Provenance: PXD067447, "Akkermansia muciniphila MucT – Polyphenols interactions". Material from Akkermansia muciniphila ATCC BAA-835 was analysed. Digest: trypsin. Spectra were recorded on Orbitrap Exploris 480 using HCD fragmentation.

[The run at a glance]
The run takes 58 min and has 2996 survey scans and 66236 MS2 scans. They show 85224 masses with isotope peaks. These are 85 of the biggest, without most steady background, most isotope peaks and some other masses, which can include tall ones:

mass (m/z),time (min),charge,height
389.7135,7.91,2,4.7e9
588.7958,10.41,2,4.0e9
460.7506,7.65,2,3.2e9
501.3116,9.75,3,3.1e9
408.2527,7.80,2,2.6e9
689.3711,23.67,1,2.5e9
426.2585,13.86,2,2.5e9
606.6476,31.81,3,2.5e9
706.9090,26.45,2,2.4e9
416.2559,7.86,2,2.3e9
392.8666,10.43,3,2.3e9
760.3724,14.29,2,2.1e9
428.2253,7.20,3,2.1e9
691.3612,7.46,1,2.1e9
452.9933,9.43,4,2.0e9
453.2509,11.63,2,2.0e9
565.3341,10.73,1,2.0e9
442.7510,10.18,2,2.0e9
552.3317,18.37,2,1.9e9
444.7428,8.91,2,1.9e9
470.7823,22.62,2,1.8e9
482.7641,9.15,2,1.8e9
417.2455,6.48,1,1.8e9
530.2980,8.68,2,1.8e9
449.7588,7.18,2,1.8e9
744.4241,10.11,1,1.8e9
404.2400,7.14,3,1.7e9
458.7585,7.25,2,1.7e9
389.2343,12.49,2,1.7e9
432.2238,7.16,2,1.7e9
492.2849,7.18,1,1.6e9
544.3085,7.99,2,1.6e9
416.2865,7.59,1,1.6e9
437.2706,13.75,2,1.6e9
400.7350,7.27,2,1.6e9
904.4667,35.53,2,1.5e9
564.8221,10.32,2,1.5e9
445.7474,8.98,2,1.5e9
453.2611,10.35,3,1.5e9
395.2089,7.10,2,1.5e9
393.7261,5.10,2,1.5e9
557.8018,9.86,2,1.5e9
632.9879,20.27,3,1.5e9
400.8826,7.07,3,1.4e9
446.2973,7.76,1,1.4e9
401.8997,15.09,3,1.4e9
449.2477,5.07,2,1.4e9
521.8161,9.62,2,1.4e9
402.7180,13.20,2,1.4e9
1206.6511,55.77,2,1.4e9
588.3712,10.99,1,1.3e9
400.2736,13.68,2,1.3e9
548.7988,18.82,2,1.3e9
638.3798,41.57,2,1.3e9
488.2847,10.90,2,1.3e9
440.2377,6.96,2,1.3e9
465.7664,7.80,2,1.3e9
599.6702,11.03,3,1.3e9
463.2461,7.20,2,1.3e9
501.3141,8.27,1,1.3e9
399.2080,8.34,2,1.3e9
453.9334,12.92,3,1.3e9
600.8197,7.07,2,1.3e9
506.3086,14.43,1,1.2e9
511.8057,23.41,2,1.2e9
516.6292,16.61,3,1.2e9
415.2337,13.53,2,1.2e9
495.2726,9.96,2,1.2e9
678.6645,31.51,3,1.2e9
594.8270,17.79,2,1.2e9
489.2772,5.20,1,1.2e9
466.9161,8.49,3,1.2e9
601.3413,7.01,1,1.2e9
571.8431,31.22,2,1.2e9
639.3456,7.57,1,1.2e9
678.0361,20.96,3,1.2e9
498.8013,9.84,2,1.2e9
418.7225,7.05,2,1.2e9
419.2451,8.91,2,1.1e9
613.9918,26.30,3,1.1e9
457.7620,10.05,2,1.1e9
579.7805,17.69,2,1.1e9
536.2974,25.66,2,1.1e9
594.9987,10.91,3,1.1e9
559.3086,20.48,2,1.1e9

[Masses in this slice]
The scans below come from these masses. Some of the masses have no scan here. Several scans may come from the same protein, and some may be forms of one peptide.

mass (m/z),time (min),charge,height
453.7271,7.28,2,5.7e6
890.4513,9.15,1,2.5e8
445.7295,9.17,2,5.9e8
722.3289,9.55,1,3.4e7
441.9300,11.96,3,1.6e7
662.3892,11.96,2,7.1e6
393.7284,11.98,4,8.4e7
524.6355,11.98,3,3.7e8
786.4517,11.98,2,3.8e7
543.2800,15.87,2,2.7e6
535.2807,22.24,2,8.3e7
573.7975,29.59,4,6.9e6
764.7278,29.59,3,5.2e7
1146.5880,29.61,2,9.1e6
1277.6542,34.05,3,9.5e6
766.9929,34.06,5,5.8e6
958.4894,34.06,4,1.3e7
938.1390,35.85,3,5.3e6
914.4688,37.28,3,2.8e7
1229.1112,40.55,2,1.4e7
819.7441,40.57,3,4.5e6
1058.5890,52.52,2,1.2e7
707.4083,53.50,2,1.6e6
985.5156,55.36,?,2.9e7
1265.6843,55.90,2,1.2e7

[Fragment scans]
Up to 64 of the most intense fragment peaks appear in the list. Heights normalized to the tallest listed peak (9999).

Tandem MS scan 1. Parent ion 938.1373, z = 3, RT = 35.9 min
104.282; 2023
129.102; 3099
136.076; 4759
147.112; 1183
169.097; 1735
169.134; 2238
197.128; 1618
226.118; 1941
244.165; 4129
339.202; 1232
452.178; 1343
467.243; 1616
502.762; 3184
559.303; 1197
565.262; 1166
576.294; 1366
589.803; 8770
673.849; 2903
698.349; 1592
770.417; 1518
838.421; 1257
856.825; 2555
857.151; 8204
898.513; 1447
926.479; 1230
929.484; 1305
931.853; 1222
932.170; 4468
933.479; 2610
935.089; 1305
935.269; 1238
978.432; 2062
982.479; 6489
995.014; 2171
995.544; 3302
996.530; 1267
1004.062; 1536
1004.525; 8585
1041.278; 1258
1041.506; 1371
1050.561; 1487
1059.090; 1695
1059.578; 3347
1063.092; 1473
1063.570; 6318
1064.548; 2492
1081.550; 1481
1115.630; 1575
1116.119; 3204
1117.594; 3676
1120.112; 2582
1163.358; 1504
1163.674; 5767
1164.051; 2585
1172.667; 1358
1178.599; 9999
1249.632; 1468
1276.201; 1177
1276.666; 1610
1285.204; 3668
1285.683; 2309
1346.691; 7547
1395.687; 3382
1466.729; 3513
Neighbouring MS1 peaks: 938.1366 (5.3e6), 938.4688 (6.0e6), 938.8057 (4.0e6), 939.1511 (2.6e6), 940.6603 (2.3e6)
Peak labels:
y10	1178.599
y10^2	589.803
b9	1004.525
y12	1346.691
y8	982.479
imm. Y	136.076
b10	1117.594
b13	1466.729
b12	1395.687
b9^2	502.762
y12^2	673.849
b8	933.479
internal-PV-CO	169.134
internal-AP	169.097
internal-PV	197.128
b8^2	467.243
b12^2	698.349
b7	770.417
y9	1081.550
y11	1249.632
y19-H2O^2	1041.506
y4	576.294
y6	838.421
b10^2	559.303
Best match: QRLSDLGYAIYDAPAPVGSYVQC(pam)VR
Posterior probability: 0.70
Alternatives: something else - 0.30
Protein: Endoribonuclease L-PSP (Amuc_1705, B2UMG7), if the peptide is right

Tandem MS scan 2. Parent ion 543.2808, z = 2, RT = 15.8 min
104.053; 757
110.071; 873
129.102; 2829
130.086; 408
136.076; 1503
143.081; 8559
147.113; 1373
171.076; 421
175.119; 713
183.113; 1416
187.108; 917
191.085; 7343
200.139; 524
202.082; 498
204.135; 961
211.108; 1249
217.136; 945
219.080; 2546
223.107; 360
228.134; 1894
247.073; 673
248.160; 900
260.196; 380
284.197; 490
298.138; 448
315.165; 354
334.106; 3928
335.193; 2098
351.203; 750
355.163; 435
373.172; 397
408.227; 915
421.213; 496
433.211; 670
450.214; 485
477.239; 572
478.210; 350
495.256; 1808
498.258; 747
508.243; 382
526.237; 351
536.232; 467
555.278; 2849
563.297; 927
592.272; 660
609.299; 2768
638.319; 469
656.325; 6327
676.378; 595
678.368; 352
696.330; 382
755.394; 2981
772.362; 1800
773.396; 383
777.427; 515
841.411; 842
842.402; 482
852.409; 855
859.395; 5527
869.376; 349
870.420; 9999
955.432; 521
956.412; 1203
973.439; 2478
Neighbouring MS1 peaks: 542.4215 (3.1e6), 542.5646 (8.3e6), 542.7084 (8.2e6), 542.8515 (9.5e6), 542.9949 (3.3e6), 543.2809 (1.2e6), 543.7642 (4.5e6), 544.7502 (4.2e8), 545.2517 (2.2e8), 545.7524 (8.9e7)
Peak labels:
imm. Y	136.076
a2	217.136
y6	841.411
imm. M	104.053
y1	175.119
y6-CH4SO	777.427
y6^2	421.213
y5	678.368
Best match: MLYM(ox)DKIR
Posterior probability: 0.85
Alternatives: something else - 0.15
Protein: Endoribonuclease L-PSP (Amuc_1705, B2UMG7)

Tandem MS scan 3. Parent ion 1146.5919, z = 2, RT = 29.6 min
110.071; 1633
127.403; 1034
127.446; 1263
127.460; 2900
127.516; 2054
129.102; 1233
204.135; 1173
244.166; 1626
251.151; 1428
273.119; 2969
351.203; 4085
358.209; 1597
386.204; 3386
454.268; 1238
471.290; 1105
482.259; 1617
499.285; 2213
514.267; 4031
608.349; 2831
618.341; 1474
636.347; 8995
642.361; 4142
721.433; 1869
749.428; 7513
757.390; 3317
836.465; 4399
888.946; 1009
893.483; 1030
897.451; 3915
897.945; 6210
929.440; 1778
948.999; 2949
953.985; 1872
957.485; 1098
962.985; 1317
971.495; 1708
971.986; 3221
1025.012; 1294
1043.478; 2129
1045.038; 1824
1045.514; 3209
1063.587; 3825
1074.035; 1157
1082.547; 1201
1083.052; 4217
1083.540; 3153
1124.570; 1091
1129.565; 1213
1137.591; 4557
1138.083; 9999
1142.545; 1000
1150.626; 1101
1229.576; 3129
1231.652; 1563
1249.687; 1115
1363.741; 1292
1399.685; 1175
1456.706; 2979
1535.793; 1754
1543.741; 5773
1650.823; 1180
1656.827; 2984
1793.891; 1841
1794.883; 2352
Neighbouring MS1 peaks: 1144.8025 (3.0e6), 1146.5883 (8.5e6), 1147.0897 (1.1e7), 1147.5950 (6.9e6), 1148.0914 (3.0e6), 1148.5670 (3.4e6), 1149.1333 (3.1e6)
Peak labels:
prec-NH3^2	1138.083
b6	636.347
b7	749.428
y17^2 isotope	897.945
y15	1543.741
prec-H2O^2	1137.591
b8	836.465
y5	642.361
y3	351.203
y4	514.267
y17^2	897.451
b11	1063.587
b4	386.204
y6	757.390
y11	1229.576
y16	1656.827
y14	1456.706
b3	273.119
a6	608.349
y17 isotope	1794.883
b5	499.285
y9	1043.478
y18^2	953.985
a7	721.433
y17	1793.891
b20^2	1045.038
y8	929.440
b16	1535.793
b19^2	971.495
imm. H	110.071
b5-NH3	482.259
a4	358.209
b6-H2O	618.341
internal-LH	251.151
b19-NH3^2	962.985
b14	1363.741
y1-H2O	129.102
b17	1650.823
y13	1399.685
y2	204.135
b13	1249.687
a5	471.290
b12	1150.626
b9	893.483
y17-NH3^2	888.946
y10	1142.545
Best match: TGNLLHLSGGISVNGDDKYFGK
Posterior probability: 0.99
Alternatives: none in contention
Protein: Endoribonuclease L-PSP (Amuc_1705, B2UMG7)

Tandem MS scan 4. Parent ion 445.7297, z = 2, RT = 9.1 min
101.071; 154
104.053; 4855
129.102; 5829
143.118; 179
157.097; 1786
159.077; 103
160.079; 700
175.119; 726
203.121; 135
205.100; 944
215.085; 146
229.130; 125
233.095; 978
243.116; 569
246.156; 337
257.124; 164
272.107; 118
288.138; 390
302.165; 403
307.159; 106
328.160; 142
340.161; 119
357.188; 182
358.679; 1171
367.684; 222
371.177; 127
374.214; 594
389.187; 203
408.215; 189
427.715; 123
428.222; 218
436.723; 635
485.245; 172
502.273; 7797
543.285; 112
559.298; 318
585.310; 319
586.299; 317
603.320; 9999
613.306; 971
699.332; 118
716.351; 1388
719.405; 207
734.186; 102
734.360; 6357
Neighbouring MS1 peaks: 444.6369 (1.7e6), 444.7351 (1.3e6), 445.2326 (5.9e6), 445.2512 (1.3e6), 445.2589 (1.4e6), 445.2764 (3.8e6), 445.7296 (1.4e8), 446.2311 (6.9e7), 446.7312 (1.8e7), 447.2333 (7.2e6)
Peak labels:
y6	603.320
y5	502.273
y7	734.360
a2	129.102
imm. M	104.053
b2	157.097
y7-H2O^2	358.679
internal-MT	233.095
internal-MT-CO	205.100
y1	175.119
prec-H2O^2	436.723
y3	374.214
y6^2	302.165
b3	288.138
y2	246.156
y6-H2O	585.310
y6-NH3	586.299
y7^2	367.684
y4-NH3	428.222
b4	389.187
y8-H2O^2	408.215
y3-NH3	357.188
y5-NH3	485.245
internal-GAQ	257.124
imm. Q	101.071
internal-MT-H2O	215.085
internal-GAQA	328.160
b4-H2O	371.177
y2-NH3	229.130
internal-TG	159.077
Best match: GVMTGAQAR
Posterior probability: 0.99
Alternatives: none in contention
Protein: Small ribosomal subunit protein uS8 (rpsH, B2UQM4)

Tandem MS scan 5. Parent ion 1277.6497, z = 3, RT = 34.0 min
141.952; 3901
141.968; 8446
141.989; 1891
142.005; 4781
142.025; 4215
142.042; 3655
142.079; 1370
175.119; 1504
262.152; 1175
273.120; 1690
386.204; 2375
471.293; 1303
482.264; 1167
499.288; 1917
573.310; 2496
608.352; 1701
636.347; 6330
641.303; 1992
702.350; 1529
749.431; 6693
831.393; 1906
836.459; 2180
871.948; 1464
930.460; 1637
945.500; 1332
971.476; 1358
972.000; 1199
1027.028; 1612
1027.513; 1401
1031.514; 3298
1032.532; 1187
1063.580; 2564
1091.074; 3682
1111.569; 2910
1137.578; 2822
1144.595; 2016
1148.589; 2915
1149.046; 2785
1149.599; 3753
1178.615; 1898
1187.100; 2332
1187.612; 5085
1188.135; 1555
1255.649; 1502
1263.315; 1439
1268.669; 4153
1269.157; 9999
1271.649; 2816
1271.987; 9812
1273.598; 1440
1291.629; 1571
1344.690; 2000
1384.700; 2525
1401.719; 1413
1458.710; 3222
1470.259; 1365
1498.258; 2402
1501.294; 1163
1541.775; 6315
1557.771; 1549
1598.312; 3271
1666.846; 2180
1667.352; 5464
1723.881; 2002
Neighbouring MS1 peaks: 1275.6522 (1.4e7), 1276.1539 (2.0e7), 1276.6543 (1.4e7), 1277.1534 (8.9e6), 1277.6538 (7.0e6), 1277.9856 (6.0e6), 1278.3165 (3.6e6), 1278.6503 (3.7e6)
Relative to scan 3, the neutral mass is about 1538.76 Da heavier. Recurring here: scan 3's b3, b4, b5, b6, b7, b8, b11 and b19^2. Shifted by that mass, divided by the ion's charge: that scan's y17^2 to 1666.846 (y32^2 here).
Peak labels:
prec-NH3^3	1271.987
b7	749.431
b6	636.347
y30^2	1541.775
y32^2 isotope	1667.352
b23^2 isotope	1187.612
y20^2	1091.074
y10	1031.514
y31^2	1598.312
y14	1458.710
y21^2	1148.589
b22^2	1137.578
prec-H2O^3	1271.649
b11	1063.580
y26^2	1384.700
y6	573.310
y29^2	1498.258
b4	386.204
b23^2	1187.100
b8	836.459
y32^2	1666.846
y11	1144.595
b5	499.288
y8	831.393
b23-NH3^2	1178.615
a6	608.352
b3	273.120
y9	930.460
y19^2	1027.028
y24^2	1291.629
y15	1557.771
y7	702.350
y1	175.119
y12-H2O	1255.649
y17^2	871.948
y13	1401.719
b19^2	971.476
y18^2	945.500
a5	471.293
b5-NH3	482.264
Best match: TGNLLHLSGGISVNGDDKYFGKVGQELTVEEGQAAAR
Posterior probability: 0.99
Alternatives: none in contention
Protein: Endoribonuclease L-PSP (Amuc_1705, B2UMG7)

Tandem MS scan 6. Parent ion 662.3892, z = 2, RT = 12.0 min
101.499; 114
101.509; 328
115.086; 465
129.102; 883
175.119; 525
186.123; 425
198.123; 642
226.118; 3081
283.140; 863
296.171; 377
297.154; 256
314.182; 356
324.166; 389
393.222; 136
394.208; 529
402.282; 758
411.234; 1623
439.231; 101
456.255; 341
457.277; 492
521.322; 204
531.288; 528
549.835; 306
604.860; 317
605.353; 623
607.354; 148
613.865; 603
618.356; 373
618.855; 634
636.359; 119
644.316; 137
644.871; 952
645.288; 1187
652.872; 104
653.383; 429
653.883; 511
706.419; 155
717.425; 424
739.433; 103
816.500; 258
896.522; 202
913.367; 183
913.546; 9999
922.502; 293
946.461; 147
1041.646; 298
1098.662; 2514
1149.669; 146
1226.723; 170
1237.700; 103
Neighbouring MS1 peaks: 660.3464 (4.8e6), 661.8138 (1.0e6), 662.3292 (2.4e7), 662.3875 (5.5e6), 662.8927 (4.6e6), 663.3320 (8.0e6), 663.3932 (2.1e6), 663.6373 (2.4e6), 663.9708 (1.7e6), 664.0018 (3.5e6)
Peak labels:
y8	913.546
b2	226.118
y10	1098.662
b4	411.234
b3	283.140
y3	402.282
a2	198.123
y11-NH3^2	605.353
y11^2	613.865
b4-NH3	394.208
y1	175.119
prec-NH3^2	653.883
y8^2	457.277
prec-H2O^2	653.383
internal-GK	186.123
y6	717.425
y5	618.356
internal-QGK	314.182
y11-H2O^2	604.860
y10^2	549.835
y9	1041.646
b9	922.502
y7	816.500
y9^2	521.322
y8-NH3	896.522
y11	1226.723
b7	706.419
b6	607.354
b11	1149.669
b4-H2O	393.222
Best match: PQGKPVVTDVKR
Posterior probability: 0.99
Alternatives: none in contention
Protein: Small ribosomal subunit protein uS8 (rpsH, B2UQM4)

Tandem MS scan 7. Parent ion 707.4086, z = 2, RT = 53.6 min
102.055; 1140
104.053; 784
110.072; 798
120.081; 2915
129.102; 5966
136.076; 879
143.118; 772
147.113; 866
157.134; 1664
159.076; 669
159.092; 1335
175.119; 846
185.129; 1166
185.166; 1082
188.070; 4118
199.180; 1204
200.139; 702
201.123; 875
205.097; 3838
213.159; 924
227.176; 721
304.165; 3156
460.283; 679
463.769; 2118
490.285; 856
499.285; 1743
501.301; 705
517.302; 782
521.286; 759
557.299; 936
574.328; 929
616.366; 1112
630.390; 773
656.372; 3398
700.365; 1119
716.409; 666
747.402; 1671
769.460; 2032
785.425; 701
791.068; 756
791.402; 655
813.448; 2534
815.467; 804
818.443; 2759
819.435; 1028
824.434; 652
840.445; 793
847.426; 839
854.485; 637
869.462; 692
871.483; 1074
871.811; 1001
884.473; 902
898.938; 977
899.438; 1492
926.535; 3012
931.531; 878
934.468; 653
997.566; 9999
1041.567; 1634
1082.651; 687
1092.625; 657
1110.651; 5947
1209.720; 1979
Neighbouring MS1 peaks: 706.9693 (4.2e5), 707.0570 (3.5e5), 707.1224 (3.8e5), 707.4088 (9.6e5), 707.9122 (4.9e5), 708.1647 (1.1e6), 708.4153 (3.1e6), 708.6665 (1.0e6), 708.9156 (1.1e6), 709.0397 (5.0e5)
Peak labels:
b10	997.566
b11	1110.651
y1	205.097
y2	304.165
b9	926.535
b8	813.448
b9^2	463.769
b12	1209.720
b10^2	499.285
imm. W	159.092
imm. E	102.055
b7	700.365
b10-H2O^2	490.285
a11	1082.651
Best match: KQSIGGELLALVW
Posterior probability: 0.99
Alternatives: none in contention
Protein: Small ribosomal subunit protein uS8 (rpsH, B2UQM4)
Another precursor seems to contribute: RITDAVITNGFLAMVDAAIK, 3+, precursor 707.06. Ions: y1 147.113, y5 517.302, y6 616.366, b6 656.372, y7 747.402, b7 769.460, y8 818.443, y9 931.531, b10 1041.567

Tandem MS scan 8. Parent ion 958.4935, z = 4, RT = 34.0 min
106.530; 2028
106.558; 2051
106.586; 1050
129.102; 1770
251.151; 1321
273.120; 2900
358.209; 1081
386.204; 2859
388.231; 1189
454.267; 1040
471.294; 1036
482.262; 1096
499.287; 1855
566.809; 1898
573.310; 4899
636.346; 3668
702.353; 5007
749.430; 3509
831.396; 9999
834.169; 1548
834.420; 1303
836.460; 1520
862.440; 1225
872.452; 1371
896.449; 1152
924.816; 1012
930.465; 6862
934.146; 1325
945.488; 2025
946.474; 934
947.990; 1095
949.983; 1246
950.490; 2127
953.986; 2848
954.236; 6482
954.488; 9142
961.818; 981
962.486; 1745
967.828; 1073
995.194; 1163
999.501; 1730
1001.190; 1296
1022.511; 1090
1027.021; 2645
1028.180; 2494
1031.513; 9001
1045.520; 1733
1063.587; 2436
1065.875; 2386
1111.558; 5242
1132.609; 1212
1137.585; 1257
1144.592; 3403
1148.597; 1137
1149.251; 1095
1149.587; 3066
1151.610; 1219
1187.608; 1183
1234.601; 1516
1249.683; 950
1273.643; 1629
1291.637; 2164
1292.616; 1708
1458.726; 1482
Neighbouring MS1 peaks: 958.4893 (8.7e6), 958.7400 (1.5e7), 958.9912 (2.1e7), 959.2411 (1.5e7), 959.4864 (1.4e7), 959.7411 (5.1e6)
Same neutral mass as scan 5, in a different charge state and at about the same time. Shared peaks include that scan's y9, y10, y11, y14, y18^2, y19^2, y21^2 and y24^2.
Peak labels:
y8	831.396
prec-NH3^4 isotope	954.488
y10	1031.513
y9	930.465
prec-NH3^4	954.236
y32^3	1111.558
y7	702.353
y6	573.310
b6	636.346
b7	749.430
y11	1144.592
y33^3 isotope	1149.587
b3	273.120
b4	386.204
prec-H2O^4	953.986
y19^2	1027.021
y30^3	1028.180
b11	1063.587
y31^3	1065.875
y24^2	1291.637
y18^2	945.488
b12-H2O^2	566.809
b5	499.287
b19-H2O^2	962.486
y12	1273.643
b8	836.460
y23^2	1234.601
y14	1458.726
b27^3	934.146
internal-LH	251.151
b22^2	1137.585
b12-H2O	1132.609
y4	388.231
b26^3	896.449
y21^2	1148.597
b5-NH3	482.262
y33^3	1149.251
a4	358.209
b28^3	967.828
a5	471.294
b13	1249.683
Best match: TGNLLHLSGGISVNGDDKYFGKVGQELTVEEGQAAAR
Posterior probability: 0.99
Alternatives: none in contention
Protein: Endoribonuclease L-PSP (Amuc_1705, B2UMG7)

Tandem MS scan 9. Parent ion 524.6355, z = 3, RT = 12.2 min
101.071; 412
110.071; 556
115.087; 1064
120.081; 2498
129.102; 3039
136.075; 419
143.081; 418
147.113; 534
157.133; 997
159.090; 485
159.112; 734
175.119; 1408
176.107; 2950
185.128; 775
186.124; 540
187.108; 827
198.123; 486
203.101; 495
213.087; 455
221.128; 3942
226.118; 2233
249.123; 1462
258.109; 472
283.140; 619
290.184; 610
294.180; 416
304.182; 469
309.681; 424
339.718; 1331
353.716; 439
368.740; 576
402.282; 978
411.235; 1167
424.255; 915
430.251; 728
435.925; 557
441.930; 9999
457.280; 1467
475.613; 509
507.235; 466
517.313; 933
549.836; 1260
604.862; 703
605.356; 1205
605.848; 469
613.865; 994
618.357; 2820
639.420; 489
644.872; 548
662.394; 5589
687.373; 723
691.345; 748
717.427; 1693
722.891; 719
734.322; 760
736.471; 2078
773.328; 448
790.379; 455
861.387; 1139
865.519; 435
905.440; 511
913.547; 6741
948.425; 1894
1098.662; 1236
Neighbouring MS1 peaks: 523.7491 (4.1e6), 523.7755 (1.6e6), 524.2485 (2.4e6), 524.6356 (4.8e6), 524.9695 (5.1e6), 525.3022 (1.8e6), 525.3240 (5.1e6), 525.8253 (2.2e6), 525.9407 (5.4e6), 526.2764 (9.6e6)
Against scan 6, the neutral mass is about 248.12 Da heavier. The two peak together, so the shorter may have broken off the longer in the ion source. The peaks in common include that scan's y3, y5, y6, y8, y8^2, y10, y10^2 and y11^2.
Peak labels:
y12^3	441.930
y8	913.547
y12^2	662.394
a2	221.128
y5	618.357
imm. F	120.081
internal-PQ	226.118
y6	717.427
y8^2	457.280
b2	249.123
y1	175.119
y10^2	549.836
y10	1098.662
y11-NH3^2	605.356
internal-PQGK	411.235
y11^2	613.865
y3	402.282
y4	517.313
y11-H2O^2	604.862
internal-PQG	283.140
internal-GK	186.124
y13^3	475.613
internal-PQ-CO	198.123
y5^2	309.681
imm. Q	101.071
Best match: FTPQGKPVVTDVKR
Posterior probability: 0.99
Alternatives: none in contention
Protein: Small ribosomal subunit protein uS8 (rpsH, B2UQM4)

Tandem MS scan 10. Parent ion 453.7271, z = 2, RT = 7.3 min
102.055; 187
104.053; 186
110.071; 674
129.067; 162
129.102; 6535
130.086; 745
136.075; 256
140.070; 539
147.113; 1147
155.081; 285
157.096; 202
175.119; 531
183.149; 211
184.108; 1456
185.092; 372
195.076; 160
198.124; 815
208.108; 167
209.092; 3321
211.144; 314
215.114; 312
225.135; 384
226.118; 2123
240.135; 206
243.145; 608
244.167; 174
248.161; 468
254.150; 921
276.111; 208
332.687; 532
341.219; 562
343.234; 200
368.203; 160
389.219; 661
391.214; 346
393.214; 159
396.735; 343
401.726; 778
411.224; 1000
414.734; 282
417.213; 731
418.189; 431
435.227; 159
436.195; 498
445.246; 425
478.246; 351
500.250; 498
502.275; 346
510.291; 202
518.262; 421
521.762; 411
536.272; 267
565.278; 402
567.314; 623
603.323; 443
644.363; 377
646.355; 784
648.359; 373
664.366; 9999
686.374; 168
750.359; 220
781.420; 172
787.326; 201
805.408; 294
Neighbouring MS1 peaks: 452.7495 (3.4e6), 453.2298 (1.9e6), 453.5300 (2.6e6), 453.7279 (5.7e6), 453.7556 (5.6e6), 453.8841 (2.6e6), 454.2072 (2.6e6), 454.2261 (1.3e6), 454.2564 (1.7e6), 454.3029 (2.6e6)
Relative to scan 4, the neutral mass is about 15.99 Da heavier. The peaks in common include that scan's b2, y1, y5 and y6. Shifted by that mass: that scan's y7 to 750.359.
Peak labels:
a2	129.102
y1	175.119
y6	603.323
y4	445.246
y5	502.275
y7	750.359
b3-CH4SO	240.135
b2	157.096
imm. M	104.053
Best match: GVM(ox)TGAQAR
Posterior probability: 0.99
Alternatives: none in contention
Protein: Small ribosomal subunit protein uS8 (rpsH, B2UQM4)
Another precursor seems to contribute: NKPGVYTK, 2+, precursor 453.76. Ions: y1 147.113, b2 243.145, y2 248.161, y3 411.224, y4 510.291, y5 567.314, y6 664.366

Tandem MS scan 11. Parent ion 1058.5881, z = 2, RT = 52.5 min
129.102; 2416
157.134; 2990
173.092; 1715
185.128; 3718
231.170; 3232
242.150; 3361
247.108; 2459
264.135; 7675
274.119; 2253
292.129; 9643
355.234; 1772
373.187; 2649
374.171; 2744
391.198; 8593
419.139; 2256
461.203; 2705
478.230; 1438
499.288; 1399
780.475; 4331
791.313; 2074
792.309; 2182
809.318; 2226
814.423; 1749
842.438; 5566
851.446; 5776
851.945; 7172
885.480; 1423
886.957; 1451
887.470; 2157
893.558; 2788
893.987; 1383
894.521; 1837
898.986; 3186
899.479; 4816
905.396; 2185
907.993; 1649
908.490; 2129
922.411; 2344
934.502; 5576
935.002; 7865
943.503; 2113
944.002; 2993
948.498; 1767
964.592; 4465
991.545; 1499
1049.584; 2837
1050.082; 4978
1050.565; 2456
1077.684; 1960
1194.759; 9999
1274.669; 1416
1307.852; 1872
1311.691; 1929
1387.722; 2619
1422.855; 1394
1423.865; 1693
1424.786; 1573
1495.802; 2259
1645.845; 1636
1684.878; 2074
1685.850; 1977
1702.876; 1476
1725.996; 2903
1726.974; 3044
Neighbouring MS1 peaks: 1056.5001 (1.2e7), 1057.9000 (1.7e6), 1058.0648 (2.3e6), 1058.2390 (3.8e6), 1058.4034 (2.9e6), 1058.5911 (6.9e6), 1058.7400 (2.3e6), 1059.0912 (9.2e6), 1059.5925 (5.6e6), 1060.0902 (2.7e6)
Peak labels:
y12	1194.759
b2	292.129
b3	391.198
b18-NH3^2	935.002
a2	264.135
b16^2 isotope	851.945
b16^2	851.446
b18-H2O^2	934.502
b16-H2O^2	842.438
prec-NH3^2	1050.082
b17-NH3^2	899.479
internal-IA	185.128
internal-GIA	242.150
y2	231.170
b17-H2O^2	898.986
b18^2 isotope	944.002
internal-IA-CO	157.134
y17	1725.996
prec-H2O^2	1049.584
b3-NH3	374.171
b4-NH3	461.203
b3-H2O	373.187
b12	1387.722
b8	922.411
internal-SSED	419.139
b2-H2O	274.119
b8-NH3	905.396
b7-NH3	792.309
b17^2 isotope	908.490
b18^2	943.503
b7-H2O	791.313
y13	1307.852
internal-LGIA	355.234
b15-NH3^2	814.423
y14 isotope	1423.865
b17^2	907.993
b19-NH3^2	991.545
b4	478.230
y14	1422.855
Best match: QYVSSEDIPRVLSGLGIAIV
Posterior probability: 0.99
Alternatives: none in contention
Protein: Small ribosomal subunit protein uS8 (rpsH, B2UQM4)

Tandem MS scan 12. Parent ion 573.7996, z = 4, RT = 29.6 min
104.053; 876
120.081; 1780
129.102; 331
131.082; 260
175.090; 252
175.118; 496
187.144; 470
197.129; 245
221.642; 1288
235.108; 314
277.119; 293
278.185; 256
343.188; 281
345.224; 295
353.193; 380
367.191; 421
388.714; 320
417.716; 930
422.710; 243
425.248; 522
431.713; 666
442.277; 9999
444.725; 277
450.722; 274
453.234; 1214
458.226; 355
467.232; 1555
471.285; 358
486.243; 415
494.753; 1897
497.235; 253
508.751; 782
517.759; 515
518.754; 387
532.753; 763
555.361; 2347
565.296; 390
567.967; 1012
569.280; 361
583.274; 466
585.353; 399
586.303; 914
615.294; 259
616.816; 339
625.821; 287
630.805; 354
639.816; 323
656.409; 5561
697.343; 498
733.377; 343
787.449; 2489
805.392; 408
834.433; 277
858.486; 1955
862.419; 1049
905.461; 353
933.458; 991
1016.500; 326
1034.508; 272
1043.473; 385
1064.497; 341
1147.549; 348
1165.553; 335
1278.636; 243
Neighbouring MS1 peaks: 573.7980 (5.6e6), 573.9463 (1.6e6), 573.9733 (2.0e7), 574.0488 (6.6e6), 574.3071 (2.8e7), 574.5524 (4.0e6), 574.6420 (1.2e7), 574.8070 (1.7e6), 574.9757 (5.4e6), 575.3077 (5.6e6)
Peak labels:
imm. F	120.081
y13^3	467.232
y14^3	486.243
y9	1043.473
y1-H2O	129.102
a2	131.082
y11^2	615.294
y4-NH3	497.235
Best match: TGNLLHLSGGISVNGDDKYFGK
Posterior probability: 0.60
Alternatives: something else - 0.40
Protein: Endoribonuclease L-PSP (Amuc_1705, B2UMG7), if the peptide is right
Another precursor seems to contribute: RWKDFEAMTLPVAR, 3+, precursor 573.97. Ions: y1 175.118, b2 343.188, y3 345.224, y4 442.277, b3 471.285, y5 555.361, y6 656.409, b5 733.377, y7 787.449, y8 858.486, b6 862.419, b7 933.458, b8 1064.497, b9 1165.553, b10 1278.636

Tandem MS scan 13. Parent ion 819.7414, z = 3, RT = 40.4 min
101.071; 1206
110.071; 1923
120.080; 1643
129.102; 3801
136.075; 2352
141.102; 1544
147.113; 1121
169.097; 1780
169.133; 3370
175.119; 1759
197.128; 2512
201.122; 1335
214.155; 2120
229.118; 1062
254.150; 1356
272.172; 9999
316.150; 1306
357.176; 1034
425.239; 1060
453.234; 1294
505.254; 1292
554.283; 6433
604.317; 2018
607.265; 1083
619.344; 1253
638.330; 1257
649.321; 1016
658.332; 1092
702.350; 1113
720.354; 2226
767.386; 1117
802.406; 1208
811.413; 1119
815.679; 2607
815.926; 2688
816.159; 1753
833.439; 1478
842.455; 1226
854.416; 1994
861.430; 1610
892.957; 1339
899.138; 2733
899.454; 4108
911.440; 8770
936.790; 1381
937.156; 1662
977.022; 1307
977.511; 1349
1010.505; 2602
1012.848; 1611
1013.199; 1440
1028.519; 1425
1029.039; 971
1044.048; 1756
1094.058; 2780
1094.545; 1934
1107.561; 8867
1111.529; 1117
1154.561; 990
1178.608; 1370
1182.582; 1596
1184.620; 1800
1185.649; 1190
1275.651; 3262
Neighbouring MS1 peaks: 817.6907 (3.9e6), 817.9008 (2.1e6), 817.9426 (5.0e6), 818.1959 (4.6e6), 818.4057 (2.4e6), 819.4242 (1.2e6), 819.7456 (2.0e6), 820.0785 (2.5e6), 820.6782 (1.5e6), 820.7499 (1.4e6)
Peak labels:
y10	1107.561
y8	911.440
y10^2	554.283
y12	1275.651
y9	1010.505
imm. Y	136.075
b7	720.354
y5	604.317
y7	854.416
y1	175.119
b11	1182.582
b8	833.439
y11	1178.608
internal-PVG	254.150
b2	201.122
b3	316.150
y4	505.254
y12^2	638.330
imm. Q	101.071
y6	767.386
b10	1111.529
b7-H2O	702.350
b6	649.321
Best match: LSDLGYAIYDAPAPVGSYVQCVR
Posterior probability: 0.99
Alternatives: none in contention
Protein: Endoribonuclease L-PSP (Amuc_1705, B2UMG7)

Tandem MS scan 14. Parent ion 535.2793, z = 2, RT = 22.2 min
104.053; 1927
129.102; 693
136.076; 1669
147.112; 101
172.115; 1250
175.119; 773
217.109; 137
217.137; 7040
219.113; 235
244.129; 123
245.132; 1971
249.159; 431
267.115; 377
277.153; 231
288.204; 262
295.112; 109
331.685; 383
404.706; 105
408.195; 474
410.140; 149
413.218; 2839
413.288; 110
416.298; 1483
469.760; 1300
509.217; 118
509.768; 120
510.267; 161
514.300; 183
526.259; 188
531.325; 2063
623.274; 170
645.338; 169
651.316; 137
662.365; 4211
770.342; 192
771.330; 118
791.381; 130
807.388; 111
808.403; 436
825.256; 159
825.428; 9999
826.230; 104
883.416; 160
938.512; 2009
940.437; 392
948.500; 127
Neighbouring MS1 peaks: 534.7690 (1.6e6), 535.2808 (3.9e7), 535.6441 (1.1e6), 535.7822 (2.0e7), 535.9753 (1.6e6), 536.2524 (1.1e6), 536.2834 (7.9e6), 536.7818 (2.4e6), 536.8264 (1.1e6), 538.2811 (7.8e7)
Relative to scan 2, this peptide measures about 16.00 Da lighter. Shared peaks include scan 2's y1. Shifted by that mass, divided by the ion's charge: scan 2's y5 to 662.365, y6^2 to 413.218.
Peak labels:
y6	825.428
a2	217.137
y5	662.365
y6^2	413.218
y4	531.325
y7	938.512
b2	245.132
imm. M	104.053
imm. Y	136.076
y3	416.298
y7^2	469.760
y1	175.119
b3	408.195
y6-NH3	808.403
internal-LY-CO	249.159
y5^2	331.685
internal-YM-CO	267.115
y2	288.204
internal-LY	277.153
y4-NH3	514.300
y5-NH3	645.338
internal-YMD	410.140
internal-DK	244.129
internal-YM	295.112
y6-NH3^2	404.706
Best match: MLYMDKIR
Posterior probability: 0.99
Alternatives: none in contention
Protein: Endoribonuclease L-PSP (Amuc_1705, B2UMG7)

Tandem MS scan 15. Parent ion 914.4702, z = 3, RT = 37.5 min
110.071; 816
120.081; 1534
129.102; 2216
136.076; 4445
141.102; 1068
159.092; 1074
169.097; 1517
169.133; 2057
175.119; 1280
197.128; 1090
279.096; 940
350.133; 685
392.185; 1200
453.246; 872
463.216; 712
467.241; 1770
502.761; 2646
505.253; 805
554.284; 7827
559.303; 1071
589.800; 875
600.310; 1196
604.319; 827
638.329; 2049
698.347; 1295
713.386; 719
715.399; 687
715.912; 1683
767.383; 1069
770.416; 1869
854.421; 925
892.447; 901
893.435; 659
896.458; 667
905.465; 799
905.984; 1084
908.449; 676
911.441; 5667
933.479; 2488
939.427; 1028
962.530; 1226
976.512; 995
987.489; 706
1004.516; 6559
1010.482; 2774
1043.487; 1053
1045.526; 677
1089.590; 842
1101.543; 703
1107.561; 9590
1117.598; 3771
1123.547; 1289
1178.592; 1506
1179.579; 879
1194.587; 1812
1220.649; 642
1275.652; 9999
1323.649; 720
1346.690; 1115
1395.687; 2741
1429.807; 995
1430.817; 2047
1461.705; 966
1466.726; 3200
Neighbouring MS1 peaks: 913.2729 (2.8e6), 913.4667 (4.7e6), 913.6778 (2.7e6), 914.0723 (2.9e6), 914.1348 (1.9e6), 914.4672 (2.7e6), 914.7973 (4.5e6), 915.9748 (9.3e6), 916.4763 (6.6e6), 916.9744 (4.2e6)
Compared with scan 13, this peptide measures about 284.19 Da heavier. The peaks in common include scan 13's y6, y7, y8, y10, y10^2, y11, y12 and y12^2. Moved by the same mass: scan 13's b10 to 1395.687 (b12 here).
Peak labels:
y12	1275.652
y10	1107.561
y10^2	554.284
b9	1004.516
y8	911.441
imm. Y	136.076
b10	1117.598
b13	1466.726
b12	1395.687
b9^2	502.761
b8	933.479
internal-PV-CO	169.133
y12^2	638.329
b7	770.416
b8^2	467.241
internal-AP	169.097
y11	1178.592
b12^2	698.347
y1	175.119
b5	600.310
y13	1346.690
internal-PV	197.128
b10^2	559.303
y6	767.383
internal-AP-CO	141.102
y14	1461.705
internal-YD	279.096
y7	854.421
y11^2	589.800
y5	604.319
y4	505.253
b6	713.386
internal-AIYD	463.216
b9-NH3	987.489
internal-YDA	350.133
prec-H2O^3	908.449
y8-H2O	893.435
Best match: QRLSDLGYAIYDAPAPVGSYVQCVR
Posterior probability: 0.90
Alternatives: none in contention
Protein: Endoribonuclease L-PSP (Amuc_1705, B2UMG7)

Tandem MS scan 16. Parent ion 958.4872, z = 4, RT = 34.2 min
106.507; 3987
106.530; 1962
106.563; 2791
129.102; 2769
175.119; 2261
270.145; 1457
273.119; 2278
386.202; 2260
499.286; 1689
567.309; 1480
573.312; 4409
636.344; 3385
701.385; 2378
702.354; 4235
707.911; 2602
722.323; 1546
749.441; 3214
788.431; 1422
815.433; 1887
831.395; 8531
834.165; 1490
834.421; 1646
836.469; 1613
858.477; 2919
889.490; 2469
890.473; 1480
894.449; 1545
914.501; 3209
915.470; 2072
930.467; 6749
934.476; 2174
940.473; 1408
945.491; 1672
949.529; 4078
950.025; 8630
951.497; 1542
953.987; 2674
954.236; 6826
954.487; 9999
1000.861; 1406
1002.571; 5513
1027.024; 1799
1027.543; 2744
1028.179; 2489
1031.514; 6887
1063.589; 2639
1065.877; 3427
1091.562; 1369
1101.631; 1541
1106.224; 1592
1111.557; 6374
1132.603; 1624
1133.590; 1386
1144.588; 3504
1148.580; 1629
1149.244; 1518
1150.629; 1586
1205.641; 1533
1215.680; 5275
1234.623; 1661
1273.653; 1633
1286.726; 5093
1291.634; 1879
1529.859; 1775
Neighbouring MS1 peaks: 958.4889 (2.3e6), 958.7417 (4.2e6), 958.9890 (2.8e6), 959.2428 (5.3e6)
The same neutral mass as scan 5, at another charge and at about the same time. Recurring here: that scan's y8, y9, y10, y11, y18^2, y19^2, y21^2 and y24^2.
Peak labels:
prec-NH3^4 isotope	954.487
y8	831.395
y10	1031.514
prec-NH3^4	954.236
y9	930.467
y32^3	1111.557
y6	573.312
y7	702.354
y11	1144.588
y31^3	1065.877
b6	636.344
b7	749.441
prec-H2O^4	953.987
b11	1063.589
y30^3	1028.179
b3	273.119
y1	175.119
b4	386.202
y24^2	1291.634
y19^2	1027.024
b5	499.286
y18^2	945.491
y23^2	1234.623
y12	1273.653
y21^2	1148.580
b12-H2O	1132.603
b8	836.469
b12	1150.629
y25^3	894.449
y33^3	1149.244
b12-NH3^2	567.309
b29^3	1000.861
b12-NH3	1133.590
Best match: TGNLLHLSGGISVNGDDKYFGKVGQELTVEEGQAAAR
Posterior probability: 0.99
Alternatives: none in contention
Protein: Endoribonuclease L-PSP (Amuc_1705, B2UMG7)
Another precursor seems to contribute: VTSVDKANVLTNSLLWR, 2+, precursor 958.54. Ions: b7 701.385, b8 815.433, y7 889.490, b9 914.501, y8 1002.571, y10 1215.680, y11 1286.726

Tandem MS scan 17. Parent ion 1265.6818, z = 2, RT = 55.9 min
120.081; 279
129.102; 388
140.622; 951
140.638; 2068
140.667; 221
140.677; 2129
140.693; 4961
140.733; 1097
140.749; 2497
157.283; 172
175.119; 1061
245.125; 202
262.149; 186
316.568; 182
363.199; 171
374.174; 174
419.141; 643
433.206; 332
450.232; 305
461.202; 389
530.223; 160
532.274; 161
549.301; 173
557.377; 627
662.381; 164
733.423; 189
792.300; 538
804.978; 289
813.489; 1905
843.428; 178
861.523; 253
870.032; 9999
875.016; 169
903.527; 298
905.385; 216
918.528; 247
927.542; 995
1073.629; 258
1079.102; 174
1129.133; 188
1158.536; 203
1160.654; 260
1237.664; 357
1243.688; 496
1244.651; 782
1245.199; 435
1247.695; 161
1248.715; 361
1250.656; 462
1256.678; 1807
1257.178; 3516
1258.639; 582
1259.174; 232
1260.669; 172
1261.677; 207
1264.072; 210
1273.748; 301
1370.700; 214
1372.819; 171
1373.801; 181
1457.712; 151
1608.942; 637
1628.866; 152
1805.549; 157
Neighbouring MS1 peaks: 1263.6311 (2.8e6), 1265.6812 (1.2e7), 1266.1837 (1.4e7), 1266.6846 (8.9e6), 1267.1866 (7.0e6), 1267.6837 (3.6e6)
Peak labels:
y17^2	870.032
prec-NH3^2	1257.178
y16^2	813.489
prec-H2O^2	1256.678
y1	175.119
y18^2	927.542
internal-SSED	419.141
y16-NH3	1608.942
b7	792.300
b4	461.202
y4-NH3	433.206
y4	450.232
y13	1273.748
y9	903.527
y16-NH3^2	804.978
y12	1160.654
y11	1073.629
y17-NH3^2	861.523
y18-H2O^2	918.528
b8	905.385
b12	1370.700
b10	1158.536
y2-NH3	245.125
y7	733.423
y2	262.149
y21^2	1079.102
b3	374.174
y5	549.301
y14	1372.819
y3	363.199
y6	662.381
y5-NH3	532.274
b5-H2O	530.223
b13	1457.712
Best match: (pyro)-QYVSSEDIPRVLSGLGIAIVSTSR
Posterior probability: 0.99
Alternatives: none in contention
Protein: Small ribosomal subunit protein uS8 (rpsH, B2UQM4)

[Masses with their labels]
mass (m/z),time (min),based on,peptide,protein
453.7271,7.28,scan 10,GVM(ox)TGAQAR,rpsH
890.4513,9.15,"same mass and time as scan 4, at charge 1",GVMTGAQAR,rpsH
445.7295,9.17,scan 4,GVMTGAQAR,rpsH
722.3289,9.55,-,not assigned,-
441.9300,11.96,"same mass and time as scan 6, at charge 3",PQGKPVVTDVKR,rpsH
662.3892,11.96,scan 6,PQGKPVVTDVKR,rpsH
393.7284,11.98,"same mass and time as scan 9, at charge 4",FTPQGKPVVTDVKR,rpsH
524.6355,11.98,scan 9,FTPQGKPVVTDVKR,rpsH
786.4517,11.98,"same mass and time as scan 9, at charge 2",FTPQGKPVVTDVKR,rpsH
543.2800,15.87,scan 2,MLYM(ox)DKIR,Endoribonuclease L-PSP (B2UMG7)
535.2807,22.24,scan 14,MLYMDKIR,Endoribonuclease L-PSP (B2UMG7)
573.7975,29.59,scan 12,TGNLLHLSGGISVNGDDKYFGK (uncertain),"Endoribonuclease L-PSP (B2UMG7), if the peptide is right"
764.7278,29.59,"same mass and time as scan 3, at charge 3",TGNLLHLSGGISVNGDDKYFGK,Endoribonuclease L-PSP (B2UMG7)
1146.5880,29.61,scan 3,TGNLLHLSGGISVNGDDKYFGK,Endoribonuclease L-PSP (B2UMG7)
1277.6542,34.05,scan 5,TGNLLHLSGGISVNGDDKYFGKVGQELTVEEGQAAAR,Endoribonuclease L-PSP (B2UMG7)
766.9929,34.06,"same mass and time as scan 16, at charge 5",TGNLLHLSGGISVNGDDKYFGKVGQELTVEEGQAAAR,Endoribonuclease L-PSP (B2UMG7)
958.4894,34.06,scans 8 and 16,TGNLLHLSGGISVNGDDKYFGKVGQELTVEEGQAAAR,Endoribonuclease L-PSP (B2UMG7)
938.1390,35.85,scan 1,QRLSDLGYAIYDAPAPVGSYVQC(pam)VR (uncertain),"Endoribonuclease L-PSP (B2UMG7), if the peptide is right"
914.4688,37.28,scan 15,QRLSDLGYAIYDAPAPVGSYVQCVR,Endoribonuclease L-PSP (B2UMG7)
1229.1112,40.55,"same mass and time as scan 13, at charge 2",LSDLGYAIYDAPAPVGSYVQCVR,Endoribonuclease L-PSP (B2UMG7)
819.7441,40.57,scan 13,LSDLGYAIYDAPAPVGSYVQCVR,Endoribonuclease L-PSP (B2UMG7)
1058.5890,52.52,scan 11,QYVSSEDIPRVLSGLGIAIV,rpsH
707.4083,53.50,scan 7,KQSIGGELLALVW,rpsH
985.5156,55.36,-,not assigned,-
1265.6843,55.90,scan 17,(pyro)-QYVSSEDIPRVLSGLGIAIVSTSR,rpsH

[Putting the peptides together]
- Scans 2, 3, 5, 8, 13, 14, 15 and 16: 5 peptides of Endoribonuclease L-PSP (Amuc_1705, B2UMG7). These scans cover residues 1-70 of its 156 residues. Scans 1 and 12 may belong here too.
- Scans 4, 6, 7, 9, 10, 11 and 17: 6 peptides of Small ribosomal subunit protein uS8 (rpsH, B2UQM4). These scans cover residues 67-80 and 88-133 of its 133 residues.